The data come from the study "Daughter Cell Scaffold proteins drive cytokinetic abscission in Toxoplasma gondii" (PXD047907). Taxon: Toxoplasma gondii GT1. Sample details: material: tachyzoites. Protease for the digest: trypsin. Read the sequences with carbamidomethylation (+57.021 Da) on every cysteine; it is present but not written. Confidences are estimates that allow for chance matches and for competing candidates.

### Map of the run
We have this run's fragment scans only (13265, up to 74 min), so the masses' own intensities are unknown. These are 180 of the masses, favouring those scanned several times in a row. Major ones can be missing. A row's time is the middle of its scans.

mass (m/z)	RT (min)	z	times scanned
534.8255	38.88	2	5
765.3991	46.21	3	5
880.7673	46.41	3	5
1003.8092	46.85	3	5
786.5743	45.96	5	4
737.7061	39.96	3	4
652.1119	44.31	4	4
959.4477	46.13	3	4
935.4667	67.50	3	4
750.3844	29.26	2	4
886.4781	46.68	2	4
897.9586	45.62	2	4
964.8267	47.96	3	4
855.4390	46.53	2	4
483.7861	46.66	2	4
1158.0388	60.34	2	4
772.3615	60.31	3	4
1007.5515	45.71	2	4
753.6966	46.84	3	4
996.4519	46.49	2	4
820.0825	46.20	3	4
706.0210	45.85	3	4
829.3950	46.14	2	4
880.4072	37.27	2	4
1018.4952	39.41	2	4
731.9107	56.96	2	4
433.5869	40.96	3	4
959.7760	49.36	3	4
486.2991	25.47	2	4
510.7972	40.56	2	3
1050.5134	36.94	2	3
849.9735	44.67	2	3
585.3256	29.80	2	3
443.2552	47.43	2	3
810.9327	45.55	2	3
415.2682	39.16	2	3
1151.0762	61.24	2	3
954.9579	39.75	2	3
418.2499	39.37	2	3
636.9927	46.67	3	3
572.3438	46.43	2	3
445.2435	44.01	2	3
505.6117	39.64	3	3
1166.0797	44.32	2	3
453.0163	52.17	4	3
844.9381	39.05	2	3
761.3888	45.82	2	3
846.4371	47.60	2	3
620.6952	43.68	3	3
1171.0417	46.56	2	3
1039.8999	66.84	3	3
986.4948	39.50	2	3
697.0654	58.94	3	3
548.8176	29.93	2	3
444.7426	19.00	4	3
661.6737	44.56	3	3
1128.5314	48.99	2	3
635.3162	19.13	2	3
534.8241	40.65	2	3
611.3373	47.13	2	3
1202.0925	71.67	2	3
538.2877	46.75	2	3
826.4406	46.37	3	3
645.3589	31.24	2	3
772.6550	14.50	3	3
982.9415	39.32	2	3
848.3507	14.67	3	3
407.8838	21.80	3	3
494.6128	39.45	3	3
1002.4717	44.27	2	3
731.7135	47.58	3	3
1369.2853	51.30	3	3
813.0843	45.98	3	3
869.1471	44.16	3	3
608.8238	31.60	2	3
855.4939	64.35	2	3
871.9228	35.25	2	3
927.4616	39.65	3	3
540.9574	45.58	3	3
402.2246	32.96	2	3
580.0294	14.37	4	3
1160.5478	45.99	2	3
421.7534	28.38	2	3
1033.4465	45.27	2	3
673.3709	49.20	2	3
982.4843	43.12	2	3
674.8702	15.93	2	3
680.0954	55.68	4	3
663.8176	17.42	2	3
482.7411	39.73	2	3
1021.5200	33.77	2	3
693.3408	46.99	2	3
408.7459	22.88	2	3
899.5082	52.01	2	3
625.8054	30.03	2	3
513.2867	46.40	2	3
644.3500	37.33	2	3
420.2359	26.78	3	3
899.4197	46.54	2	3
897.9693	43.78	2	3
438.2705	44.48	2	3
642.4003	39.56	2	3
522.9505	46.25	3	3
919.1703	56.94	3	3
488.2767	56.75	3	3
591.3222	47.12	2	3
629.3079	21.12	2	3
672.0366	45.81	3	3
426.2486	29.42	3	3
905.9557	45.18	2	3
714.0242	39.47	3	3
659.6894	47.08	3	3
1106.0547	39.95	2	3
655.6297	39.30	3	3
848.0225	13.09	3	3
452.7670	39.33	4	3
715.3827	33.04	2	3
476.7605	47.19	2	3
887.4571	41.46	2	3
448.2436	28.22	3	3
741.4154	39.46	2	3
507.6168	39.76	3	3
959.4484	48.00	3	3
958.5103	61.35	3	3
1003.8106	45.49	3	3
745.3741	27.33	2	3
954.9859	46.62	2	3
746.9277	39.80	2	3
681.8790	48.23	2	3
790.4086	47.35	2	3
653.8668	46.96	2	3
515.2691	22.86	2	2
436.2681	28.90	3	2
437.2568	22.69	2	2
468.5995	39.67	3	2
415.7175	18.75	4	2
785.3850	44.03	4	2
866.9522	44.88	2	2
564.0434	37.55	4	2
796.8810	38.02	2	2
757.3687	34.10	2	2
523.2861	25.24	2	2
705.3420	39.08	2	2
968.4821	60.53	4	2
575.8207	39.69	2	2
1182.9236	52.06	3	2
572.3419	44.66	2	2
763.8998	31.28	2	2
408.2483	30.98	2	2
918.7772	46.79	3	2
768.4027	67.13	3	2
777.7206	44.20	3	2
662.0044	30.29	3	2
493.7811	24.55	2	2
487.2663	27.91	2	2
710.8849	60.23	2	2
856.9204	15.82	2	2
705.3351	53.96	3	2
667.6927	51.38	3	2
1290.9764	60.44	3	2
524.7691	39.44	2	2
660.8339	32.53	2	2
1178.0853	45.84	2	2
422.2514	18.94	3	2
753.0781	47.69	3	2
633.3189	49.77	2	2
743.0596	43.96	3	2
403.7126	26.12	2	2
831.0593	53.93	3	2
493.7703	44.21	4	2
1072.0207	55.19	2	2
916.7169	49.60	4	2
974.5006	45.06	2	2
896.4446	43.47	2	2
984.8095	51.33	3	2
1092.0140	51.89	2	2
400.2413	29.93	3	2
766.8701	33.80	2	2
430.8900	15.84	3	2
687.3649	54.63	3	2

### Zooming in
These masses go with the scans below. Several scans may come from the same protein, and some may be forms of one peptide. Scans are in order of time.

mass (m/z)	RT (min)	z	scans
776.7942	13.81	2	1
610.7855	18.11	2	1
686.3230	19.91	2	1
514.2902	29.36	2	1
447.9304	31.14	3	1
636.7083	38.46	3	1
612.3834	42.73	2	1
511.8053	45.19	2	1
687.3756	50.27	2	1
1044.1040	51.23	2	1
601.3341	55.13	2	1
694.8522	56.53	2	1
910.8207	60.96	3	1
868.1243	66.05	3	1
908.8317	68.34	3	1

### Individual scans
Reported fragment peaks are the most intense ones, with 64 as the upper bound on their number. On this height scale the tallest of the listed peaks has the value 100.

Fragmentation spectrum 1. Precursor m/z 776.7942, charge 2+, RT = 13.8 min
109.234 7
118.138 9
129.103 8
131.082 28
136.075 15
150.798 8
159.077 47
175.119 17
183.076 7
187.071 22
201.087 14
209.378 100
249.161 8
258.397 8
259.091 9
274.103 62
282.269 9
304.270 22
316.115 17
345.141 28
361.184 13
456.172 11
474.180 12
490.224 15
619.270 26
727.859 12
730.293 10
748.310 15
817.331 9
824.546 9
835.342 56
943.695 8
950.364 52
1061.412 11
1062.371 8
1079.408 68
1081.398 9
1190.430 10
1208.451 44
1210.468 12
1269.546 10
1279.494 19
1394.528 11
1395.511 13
Peak annotations: 131.082 -> a2, 159.077 -> b2, 175.119 -> y1, 183.076 -> internal AE-H2O, 187.071 -> internal AD, 201.087 -> internal AE, 259.091 -> internal EE, 274.103 -> b3, 316.115 -> internal DAE, 345.141 -> b4, 361.184 -> y3, 456.172 -> b5-H2O, 474.180 -> b5, 490.224 -> y4, 619.270 -> y5, 730.293 -> y6-H2O, 748.310 -> y6, 817.331 -> y7-H2O, 835.342 -> y7, 950.364 -> y8, 1061.412 -> y9-H2O, 1062.371 -> y9-NH3, 1079.408 -> y9, 1190.430 -> y10-H2O, 1208.451 -> y10, 1279.494 -> y11, 1394.528 -> y12
Sequence: SADAEEDSEEEGER
Confidence: secure, 99%
Alternatives: nothing close

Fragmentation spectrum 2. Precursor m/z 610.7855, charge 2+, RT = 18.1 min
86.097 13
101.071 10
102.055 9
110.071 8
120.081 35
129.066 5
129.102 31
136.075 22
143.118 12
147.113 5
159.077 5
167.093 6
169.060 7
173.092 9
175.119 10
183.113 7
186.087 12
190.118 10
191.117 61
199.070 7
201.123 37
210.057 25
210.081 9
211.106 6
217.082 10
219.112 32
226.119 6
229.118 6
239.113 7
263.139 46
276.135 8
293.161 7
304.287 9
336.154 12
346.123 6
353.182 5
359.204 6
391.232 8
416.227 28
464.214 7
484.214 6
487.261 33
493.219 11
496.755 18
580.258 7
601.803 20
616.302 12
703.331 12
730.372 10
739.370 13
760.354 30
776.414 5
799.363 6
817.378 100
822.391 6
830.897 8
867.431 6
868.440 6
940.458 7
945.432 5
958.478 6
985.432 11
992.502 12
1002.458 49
Peak annotations: 101.071 -> imm(Q), 102.055 -> imm(E), 120.081 -> imm(F), 129.066 -> internal AG, 175.119 -> y1, 186.087 -> internal GQ, 191.117 -> a2, 199.070 -> internal SE-H2O, 217.082 -> internal SE, 219.112 -> b2, 226.119 -> internal AGP, 276.135 -> b3, 359.204 -> y3, 416.227 -> y4, 464.214 -> y10-H2O^2, 487.261 -> y5, 493.219 -> y11-NH3^2, 616.302 -> y6, 703.331 -> y7, 760.354 -> y8, 799.363 -> y9-H2O, 817.378 -> y9, 945.432 -> y10, 985.432 -> y11-NH3, 1002.458 -> y11
Sequence: AFGQGGSEAGPSR
Confidence: secure, 99%
Alternatives: nothing close

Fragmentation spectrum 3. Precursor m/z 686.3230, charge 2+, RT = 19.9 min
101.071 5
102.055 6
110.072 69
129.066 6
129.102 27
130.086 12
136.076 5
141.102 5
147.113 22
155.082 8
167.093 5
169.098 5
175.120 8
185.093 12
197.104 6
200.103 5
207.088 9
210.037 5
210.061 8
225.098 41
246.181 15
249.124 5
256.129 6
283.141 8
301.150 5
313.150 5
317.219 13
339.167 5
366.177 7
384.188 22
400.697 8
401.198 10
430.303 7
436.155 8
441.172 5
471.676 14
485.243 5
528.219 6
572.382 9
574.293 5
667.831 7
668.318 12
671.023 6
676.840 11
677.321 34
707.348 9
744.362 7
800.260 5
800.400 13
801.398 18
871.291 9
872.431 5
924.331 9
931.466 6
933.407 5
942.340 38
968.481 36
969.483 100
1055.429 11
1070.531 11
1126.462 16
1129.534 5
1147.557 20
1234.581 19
Peak annotations: 102.055 -> imm(E), 110.072 -> imm(H), 129.102 -> y1-H2O, 130.086 -> y1-NH3, 147.113 -> y1, 197.104 -> a2, 207.088 -> b2-H2O, 225.098 -> b2, 246.181 -> y2, 317.219 -> y3, 430.303 -> y4, 436.155 -> b8^2, 441.172 -> b4, 471.676 -> b9^2, 528.219 -> b10^2, 572.382 -> y6, 677.321 -> p-H2O^2, 800.260 -> b7, 871.291 -> b8, 924.331 -> b9-H2O, 931.466 -> y9, 942.340 -> b9, 1055.429 -> b10, 1126.462 -> b11, 1129.534 -> y11-H2O, 1147.557 -> y11, 1234.581 -> y12
Sequence: HSTDEDDAALAVK
Confidence: secure, 99%
Alternatives: nothing close
Probably mixed in: GAATTPAPEAAEAGR/2 at m/z 685.34, with 129.066 -> b2, 175.120 -> y1, 200.103 -> b3, 301.150 -> b4, 574.293 -> y6, 968.481 -> y10

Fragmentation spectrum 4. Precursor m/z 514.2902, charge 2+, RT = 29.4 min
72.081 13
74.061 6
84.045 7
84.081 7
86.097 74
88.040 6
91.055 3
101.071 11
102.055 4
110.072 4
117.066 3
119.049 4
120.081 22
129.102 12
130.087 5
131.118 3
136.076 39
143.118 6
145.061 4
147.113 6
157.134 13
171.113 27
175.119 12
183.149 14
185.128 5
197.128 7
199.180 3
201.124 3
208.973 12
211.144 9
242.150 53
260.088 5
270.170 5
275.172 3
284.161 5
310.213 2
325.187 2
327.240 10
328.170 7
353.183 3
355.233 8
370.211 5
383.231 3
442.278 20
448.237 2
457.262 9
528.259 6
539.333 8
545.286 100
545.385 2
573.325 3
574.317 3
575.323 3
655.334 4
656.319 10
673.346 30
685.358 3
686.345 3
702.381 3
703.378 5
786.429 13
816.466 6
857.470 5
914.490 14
Peak annotations: 84.045 -> imm(Q-NH3), 86.097 -> imm(L/I), 101.071 -> imm(Q), 143.118 -> a2, 157.134 -> internal AL-CO, 171.113 -> b2, 175.119 -> y1, 185.128 -> internal AL, 242.150 -> b3, 327.240 -> a4, 355.233 -> b4, 370.211 -> internal GALQ, 448.237 -> y3, 528.259 -> y4-NH3, 545.286 -> y4, 656.319 -> y5-NH3, 673.346 -> y5, 786.429 -> y6, 857.470 -> y7, 914.490 -> y8
Sequence: LGALQPCLR
Confidence: secure, 99%
Alternatives: nothing close

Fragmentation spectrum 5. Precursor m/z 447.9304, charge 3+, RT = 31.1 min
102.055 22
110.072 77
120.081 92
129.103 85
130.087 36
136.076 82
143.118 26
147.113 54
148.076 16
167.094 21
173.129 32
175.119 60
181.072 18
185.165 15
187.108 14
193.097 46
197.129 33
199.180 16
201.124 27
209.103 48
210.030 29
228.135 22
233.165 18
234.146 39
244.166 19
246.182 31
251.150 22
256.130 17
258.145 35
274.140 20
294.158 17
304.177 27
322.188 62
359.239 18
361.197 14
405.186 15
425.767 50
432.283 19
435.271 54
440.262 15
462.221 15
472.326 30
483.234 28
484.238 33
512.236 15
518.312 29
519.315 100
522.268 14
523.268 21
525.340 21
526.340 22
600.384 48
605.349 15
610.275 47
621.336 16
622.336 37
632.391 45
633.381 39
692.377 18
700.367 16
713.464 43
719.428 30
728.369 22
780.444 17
Peak annotations: 110.072 -> imm(H), 129.103 -> y1-H2O, 130.087 -> y1-NH3, 147.113 -> y1, 173.129 -> y3^2, 209.103 -> b2, 246.182 -> y2, 256.130 -> internal SSV-H2O, 274.140 -> internal SSV, 304.177 -> b3-H2O, 322.188 -> b3, 432.283 -> y4, 435.271 -> b4, 518.312 -> b5-H2O, 519.315 -> y5, 605.349 -> b6-H2O, 632.391 -> y6, 692.377 -> b7-H2O, 719.428 -> y7
Sequence: HALLTSSLSSVVK
Confidence: secure, 99%
Alternatives: nothing close

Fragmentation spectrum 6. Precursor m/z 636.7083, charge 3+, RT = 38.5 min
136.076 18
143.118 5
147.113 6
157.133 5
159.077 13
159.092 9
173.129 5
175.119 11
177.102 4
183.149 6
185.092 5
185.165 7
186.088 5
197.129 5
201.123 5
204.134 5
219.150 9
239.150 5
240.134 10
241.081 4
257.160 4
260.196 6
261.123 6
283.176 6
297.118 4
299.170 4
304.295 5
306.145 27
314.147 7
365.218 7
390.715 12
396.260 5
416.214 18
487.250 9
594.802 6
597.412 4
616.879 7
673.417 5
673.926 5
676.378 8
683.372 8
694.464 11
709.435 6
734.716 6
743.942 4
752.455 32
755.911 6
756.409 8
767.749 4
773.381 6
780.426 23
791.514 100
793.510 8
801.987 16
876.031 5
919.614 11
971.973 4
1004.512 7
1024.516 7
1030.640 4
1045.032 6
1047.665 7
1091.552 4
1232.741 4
Peak annotations: 159.077 -> b2, 175.119 -> y1, 186.088 -> internal GQ, 257.160 -> internal QK, 299.170 -> internal LGQ, 306.145 -> b3, 314.147 -> internal GQQ, 396.260 -> y7^2, 597.412 -> y5, 616.879 -> y11^2, 673.417 -> y12^2, 676.378 -> b7, 694.464 -> y6, 743.942 -> y14-NH3^2, 752.455 -> y14^2, 791.514 -> y7, 801.987 -> y15^2, 919.614 -> y8, 1030.640 -> y9-NH3, 1047.665 -> y9, 1232.741 -> y11
Sequence: TGFVSALGQQKPPPIVLR
Confidence: secure, 99%
Alternatives: nothing close

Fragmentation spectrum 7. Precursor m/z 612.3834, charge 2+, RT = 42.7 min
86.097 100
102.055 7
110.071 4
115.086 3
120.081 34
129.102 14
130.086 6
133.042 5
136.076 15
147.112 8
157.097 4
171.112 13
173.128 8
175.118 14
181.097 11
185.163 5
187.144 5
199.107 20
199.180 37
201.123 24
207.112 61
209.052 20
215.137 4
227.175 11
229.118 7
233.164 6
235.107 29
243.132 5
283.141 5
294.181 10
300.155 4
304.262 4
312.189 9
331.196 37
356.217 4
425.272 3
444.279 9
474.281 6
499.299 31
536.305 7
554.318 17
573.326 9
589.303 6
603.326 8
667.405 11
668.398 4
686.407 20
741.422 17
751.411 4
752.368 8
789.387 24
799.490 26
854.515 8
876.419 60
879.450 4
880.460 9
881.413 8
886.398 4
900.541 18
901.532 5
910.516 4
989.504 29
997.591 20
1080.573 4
Peak annotations: 86.097 -> imm(L/I), 102.055 -> imm(E), 129.102 -> y1-H2O, 130.086 -> y1-NH3, 147.112 -> y1, 199.180 -> a2, 227.175 -> b2, 294.181 -> internal IPT-H2O, 312.189 -> internal IPT, 331.196 -> y3, 356.217 -> internal ILE, 425.272 -> b4, 444.279 -> y4, 499.299 -> y9^2, 554.318 -> internal PTILE, 573.326 -> y5, 667.405 -> internal PTILEI, 668.398 -> y6-H2O, 686.407 -> y6, 799.490 -> y7, 900.541 -> y8, 997.591 -> y9
Sequence: IIPTILEIPSK
Confidence: secure, 99%
Alternatives: nothing close

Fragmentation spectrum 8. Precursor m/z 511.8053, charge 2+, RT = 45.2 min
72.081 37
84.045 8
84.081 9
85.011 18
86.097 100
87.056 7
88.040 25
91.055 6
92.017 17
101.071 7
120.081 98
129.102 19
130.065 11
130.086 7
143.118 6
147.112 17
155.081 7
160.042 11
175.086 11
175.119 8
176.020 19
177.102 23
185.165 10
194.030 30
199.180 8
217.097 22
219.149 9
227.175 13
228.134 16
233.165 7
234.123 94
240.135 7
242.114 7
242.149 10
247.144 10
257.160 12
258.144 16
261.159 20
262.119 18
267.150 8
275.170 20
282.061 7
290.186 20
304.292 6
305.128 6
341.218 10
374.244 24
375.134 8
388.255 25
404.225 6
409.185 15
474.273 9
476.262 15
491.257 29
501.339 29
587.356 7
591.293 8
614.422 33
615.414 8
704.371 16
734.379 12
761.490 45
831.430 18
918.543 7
Peak annotations: 84.045 -> imm(Q-NH3), 84.081 -> imm(K-NH3), 86.097 -> imm(L/I), 87.056 -> a1, 101.071 -> imm(Q), 120.081 -> imm(F), 129.102 -> y1-H2O, 130.086 -> y1-NH3, 147.112 -> y1, 199.180 -> internal LL-CO, 227.175 -> internal LL, 233.165 -> internal FL-CO, 234.123 -> a2, 242.149 -> internal LQ, 257.160 -> y2-H2O, 258.144 -> y2-NH3, 261.159 -> internal FL, 262.119 -> b2, 275.170 -> y2, 374.244 -> internal FLL, 388.255 -> y3, 409.185 -> b3, 501.339 -> y4, 614.422 -> y5, 761.490 -> y6
Sequence: NFFLLLQK
Confidence: secure, 99%
Alternatives: nothing close
Probably mixed in: FVLNLIPGSVSATGR/3 at m/z 510.96, with 175.119 -> y1, 247.144 -> b2, 404.225 -> y4, 474.273 -> b4, 491.257 -> y5, 587.356 -> b5, 734.379 -> y8, 831.430 -> y9

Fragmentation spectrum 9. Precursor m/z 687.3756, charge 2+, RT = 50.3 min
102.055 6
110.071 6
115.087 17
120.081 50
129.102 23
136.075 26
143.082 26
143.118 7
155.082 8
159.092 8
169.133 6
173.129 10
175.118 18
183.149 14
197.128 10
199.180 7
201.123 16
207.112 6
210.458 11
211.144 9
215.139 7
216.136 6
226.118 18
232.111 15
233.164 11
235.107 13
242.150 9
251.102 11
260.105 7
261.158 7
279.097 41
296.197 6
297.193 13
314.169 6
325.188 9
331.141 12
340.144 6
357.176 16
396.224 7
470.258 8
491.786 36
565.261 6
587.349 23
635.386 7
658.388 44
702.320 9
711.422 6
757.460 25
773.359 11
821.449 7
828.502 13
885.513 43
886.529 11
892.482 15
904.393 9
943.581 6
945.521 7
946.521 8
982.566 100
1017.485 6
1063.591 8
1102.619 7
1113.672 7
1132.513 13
Peak annotations: 102.055 -> imm(E), 136.075 -> imm(Y), 155.082 -> internal PG, 175.118 -> y1, 183.149 -> internal LP-CO, 211.144 -> internal LP, 226.118 -> internal PGA, 242.150 -> internal AVA, 251.102 -> a2, 279.097 -> b2, 325.188 -> internal PGAV, 396.224 -> internal PGAVA, 491.786 -> y10^2, 587.349 -> y5, 658.388 -> y6, 757.460 -> y7, 885.513 -> y9, 982.566 -> y10
Sequence: YDLPGAVAGLLER
Confidence: secure, 99%
Alternatives: nothing close

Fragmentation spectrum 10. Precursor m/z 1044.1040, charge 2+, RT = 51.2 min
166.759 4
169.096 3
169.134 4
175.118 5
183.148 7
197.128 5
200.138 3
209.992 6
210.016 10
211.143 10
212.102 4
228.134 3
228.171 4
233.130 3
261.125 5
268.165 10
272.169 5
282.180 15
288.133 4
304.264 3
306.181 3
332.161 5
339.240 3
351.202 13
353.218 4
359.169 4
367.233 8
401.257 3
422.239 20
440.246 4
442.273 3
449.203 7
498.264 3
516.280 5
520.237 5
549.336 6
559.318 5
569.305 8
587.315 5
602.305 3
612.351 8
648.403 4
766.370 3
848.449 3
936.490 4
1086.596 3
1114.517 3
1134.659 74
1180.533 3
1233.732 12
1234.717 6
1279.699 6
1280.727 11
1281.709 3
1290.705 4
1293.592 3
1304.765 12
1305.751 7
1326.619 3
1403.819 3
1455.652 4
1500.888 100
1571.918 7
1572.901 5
Peak annotations: 169.096 -> internal AP, 169.134 -> internal PV-CO, 175.118 -> y1, 183.148 -> internal PL-CO, 197.128 -> internal PV, 211.143 -> internal PL, 268.165 -> internal APV, 272.169 -> y2, 282.180 -> internal APL, 288.133 -> b3-H2O, 353.218 -> internal APLA, 367.233 -> internal PVAV, 498.264 -> b5-H2O, 516.280 -> b5, 549.336 -> internal PLAPVA, 559.318 -> y11-NH3^2, 569.305 -> b6-H2O, 587.315 -> b6, 612.351 -> y6, 1134.659 -> y11, 1233.732 -> y12, 1234.717 -> b13, 1304.765 -> y13, 1403.819 -> y14, 1500.888 -> y15, 1571.918 -> y16, 1572.901 -> b16
Sequence: FSAPLAPVAVPALQLPSGVPR
Confidence: secure, 99%
Alternatives: nothing close

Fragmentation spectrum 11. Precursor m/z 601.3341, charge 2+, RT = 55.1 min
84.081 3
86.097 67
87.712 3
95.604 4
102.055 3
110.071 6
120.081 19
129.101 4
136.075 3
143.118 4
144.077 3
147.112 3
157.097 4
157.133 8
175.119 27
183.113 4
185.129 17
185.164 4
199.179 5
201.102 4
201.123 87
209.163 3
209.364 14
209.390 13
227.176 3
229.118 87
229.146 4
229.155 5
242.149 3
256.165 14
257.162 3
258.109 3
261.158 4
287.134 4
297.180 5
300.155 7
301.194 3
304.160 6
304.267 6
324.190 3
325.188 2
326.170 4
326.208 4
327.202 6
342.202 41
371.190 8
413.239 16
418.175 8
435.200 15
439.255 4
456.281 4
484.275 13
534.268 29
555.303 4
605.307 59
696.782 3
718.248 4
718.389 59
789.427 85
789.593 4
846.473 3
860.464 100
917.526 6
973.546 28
Peak annotations: 86.097 -> imm(L/I), 102.055 -> imm(E), 157.133 -> internal LA-CO, 175.119 -> y1, 185.129 -> internal LA, 199.179 -> internal LL-CO, 201.123 -> a2, 227.176 -> internal LL, 229.118 -> b2, 256.165 -> internal LAA, 287.134 -> y2-NH3, 304.160 -> y2, 324.190 -> b3-H2O, 327.202 -> internal AALA, 342.202 -> b3, 413.239 -> b4, 418.175 -> y3-NH3, 435.200 -> y3, 456.281 -> a5, 484.275 -> b5, 534.268 -> y4, 605.307 -> y5, 718.389 -> y6, 789.427 -> y7, 860.464 -> y8, 973.546 -> y9
Sequence: DLLAALAVMER
Confidence: secure, 99%
Alternatives: nothing close

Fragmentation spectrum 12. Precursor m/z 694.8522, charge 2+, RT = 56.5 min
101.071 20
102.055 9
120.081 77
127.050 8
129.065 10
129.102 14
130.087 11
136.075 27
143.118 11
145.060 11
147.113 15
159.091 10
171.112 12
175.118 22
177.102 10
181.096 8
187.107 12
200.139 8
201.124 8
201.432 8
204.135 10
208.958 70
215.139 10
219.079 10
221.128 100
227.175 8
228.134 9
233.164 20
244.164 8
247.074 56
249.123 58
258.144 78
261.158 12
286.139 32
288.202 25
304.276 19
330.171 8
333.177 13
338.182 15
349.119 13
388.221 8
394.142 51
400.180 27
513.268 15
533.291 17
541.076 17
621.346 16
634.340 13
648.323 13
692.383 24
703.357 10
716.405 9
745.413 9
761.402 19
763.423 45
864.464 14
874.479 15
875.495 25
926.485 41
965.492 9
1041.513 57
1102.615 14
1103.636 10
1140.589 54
Peak annotations: 120.081 -> imm(F), 136.075 -> imm(Y), 159.091 -> imm(W), 175.118 -> y1, 221.128 -> a2, 233.164 -> internal FL-CO, 249.123 -> b2, 261.158 -> internal FL, 288.202 -> y2, 338.182 -> y5-NH3^2, 621.346 -> y4, 692.383 -> y5, 763.423 -> y6, 926.485 -> y7, 1041.513 -> y8, 1140.589 -> y9
Sequence: TFVDYAAWFLR
Confidence: secure, 99%
Alternatives: nothing close

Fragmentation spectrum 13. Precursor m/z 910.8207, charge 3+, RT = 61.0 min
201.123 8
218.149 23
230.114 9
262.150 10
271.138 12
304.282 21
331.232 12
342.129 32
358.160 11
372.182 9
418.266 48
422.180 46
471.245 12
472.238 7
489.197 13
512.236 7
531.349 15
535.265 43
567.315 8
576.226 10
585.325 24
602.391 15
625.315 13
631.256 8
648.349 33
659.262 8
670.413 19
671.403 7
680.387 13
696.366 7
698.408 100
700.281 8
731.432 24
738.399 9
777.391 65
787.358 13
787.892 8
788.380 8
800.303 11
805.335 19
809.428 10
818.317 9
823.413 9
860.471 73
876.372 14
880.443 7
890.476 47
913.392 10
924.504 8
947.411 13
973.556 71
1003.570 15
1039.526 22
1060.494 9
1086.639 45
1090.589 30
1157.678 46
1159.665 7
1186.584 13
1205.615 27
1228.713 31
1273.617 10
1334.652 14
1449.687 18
Peak annotations: 201.123 -> y2-NH3, 218.149 -> y2, 230.114 -> internal TQ, 271.138 -> internal QAA, 331.232 -> y3, 342.129 -> internal PED, 358.160 -> internal EDL, 418.266 -> y4, 471.245 -> internal EDLL, 472.238 -> b4, 489.197 -> internal PEDF, 531.349 -> y5, 567.315 -> b5-H2O, 576.226 -> internal PEDFS, 585.325 -> b5, 602.391 -> y6, 670.413 -> a6, 698.408 -> b6, 731.432 -> y7, 860.471 -> y8, 924.504 -> b8, 973.556 -> y9, 1039.526 -> b9, 1086.639 -> y10, 1157.678 -> y11, 1186.584 -> b10, 1228.713 -> y12, 1273.617 -> b11
Sequence: KVEDLLPEDFSTQAALLEEALSIAK
Confidence: secure, 99%
Alternatives: nothing close

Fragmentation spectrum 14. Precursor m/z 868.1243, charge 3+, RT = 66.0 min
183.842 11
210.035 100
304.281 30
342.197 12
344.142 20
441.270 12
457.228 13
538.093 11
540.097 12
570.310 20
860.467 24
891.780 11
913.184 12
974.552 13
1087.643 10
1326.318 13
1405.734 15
Compared with scan 13, this peptide measures about 128.09 Da lighter. The peaks in common include scan 13's y8. Moved by the same mass: that scan's b4 to 344.142 (b3 here), b5 to 457.228 (b4 here), b6 to 570.310 (b5 here).
Peak annotations: 344.142 -> b3, 457.228 -> b4, 570.310 -> b5, 860.467 -> y8
Sequence: VEDLLPEDFSTQAALLEEALSIAK
Confidence: uncertain, 60%
Alternatives: other (uncertain, 40%)

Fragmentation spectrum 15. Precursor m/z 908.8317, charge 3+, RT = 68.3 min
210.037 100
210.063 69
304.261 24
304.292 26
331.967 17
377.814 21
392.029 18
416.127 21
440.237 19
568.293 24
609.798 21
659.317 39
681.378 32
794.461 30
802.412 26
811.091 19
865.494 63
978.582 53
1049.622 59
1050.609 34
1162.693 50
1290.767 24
Peak annotations: 440.237 -> y3, 568.293 -> y4, 681.378 -> y5, 794.461 -> y6, 802.412 -> b7, 865.494 -> y7, 978.582 -> y8, 1049.622 -> y9, 1162.693 -> y10, 1290.767 -> y11
Sequence: TPFTNIQFGETVVQLAIALLQQHR
Confidence: probable, 90%
Alternatives: nothing close

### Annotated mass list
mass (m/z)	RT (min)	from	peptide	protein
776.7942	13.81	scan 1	SADAEEDSEEEGER	Vacuolar import/degradation Vid27 C-terminal domain-containing protein (S7UNE0)
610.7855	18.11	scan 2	AFGQGGSEAGPSR	Trypsin domain-containing protein (S7UXW4)
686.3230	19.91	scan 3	HSTDEDDAALAVK	Hsp70-binding protein 1 (S7WCI7)
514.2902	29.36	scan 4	LGALQPCLR	Hsp70-binding protein 1 (S7WCI7)
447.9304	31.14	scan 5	HALLTSSLSSVVK	Trypsin domain-containing protein (S7UXW4)
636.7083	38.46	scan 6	TGFVSALGQQKPPPIVLR	Vacuolar import/degradation Vid27 C-terminal domain-containing protein (S7UNE0)
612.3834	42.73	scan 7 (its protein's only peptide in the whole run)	IIPTILEIPSK	Putative vacuolar atp synthase subunit f (S7UTT7) (rests on one peptide)
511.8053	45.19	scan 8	NFFLLLQK	Vacuolar import/degradation Vid27 C-terminal domain-containing protein (S7UNE0)
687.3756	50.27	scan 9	YDLPGAVAGLLER	Hsp70-binding protein 1 (S7WCI7)
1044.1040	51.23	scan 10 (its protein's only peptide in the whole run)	FSAPLAPVAVPALQLPSGVPR	Transmembrane protein (A0A125YGU7) (rests on one peptide)
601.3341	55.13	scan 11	DLLAALAVMER	Hsp70-binding protein 1 (S7WCI7)
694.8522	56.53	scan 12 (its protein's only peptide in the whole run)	TFVDYAAWFLR	Uncharacterized protein (S7UVQ2) (rests on one peptide)
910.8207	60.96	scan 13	KVEDLLPEDFSTQAALLEEALSIAK	Hsp70-binding protein 1 (S7WCI7)
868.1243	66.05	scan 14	VEDLLPEDFSTQAALLEEALSIAK (uncertain)	Hsp70-binding protein 1 (S7WCI7), if the peptide is right
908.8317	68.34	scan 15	TPFTNIQFGETVVQLAIALLQQHR	Hsp70-binding protein 1 (S7WCI7)

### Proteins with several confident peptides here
- Scans 1, 6 and 8: 3 peptides of Vacuolar import/degradation Vid27 C-terminal domain-containing protein (TGGT1_252510, S7UNE0). These scans cover residues 257-270, 291-298 and 615-632 of its 726 residues.
- Scans 2 and 5: 2 peptides of Trypsin domain-containing protein (TGGT1_262920, S7UXW4). These scans cover residues 158-170 and 512-524 of its 972 residues.
- Scans 3, 4, 9, 11, 13 and 15: 6 peptides of Hsp70-binding protein 1 (TGGT1_273905, S7WCI7). These scans cover residues 74-84, 99-107, 125-137, 249-285 and 319-343 of its 373 residues. Scan 14 may belong here too.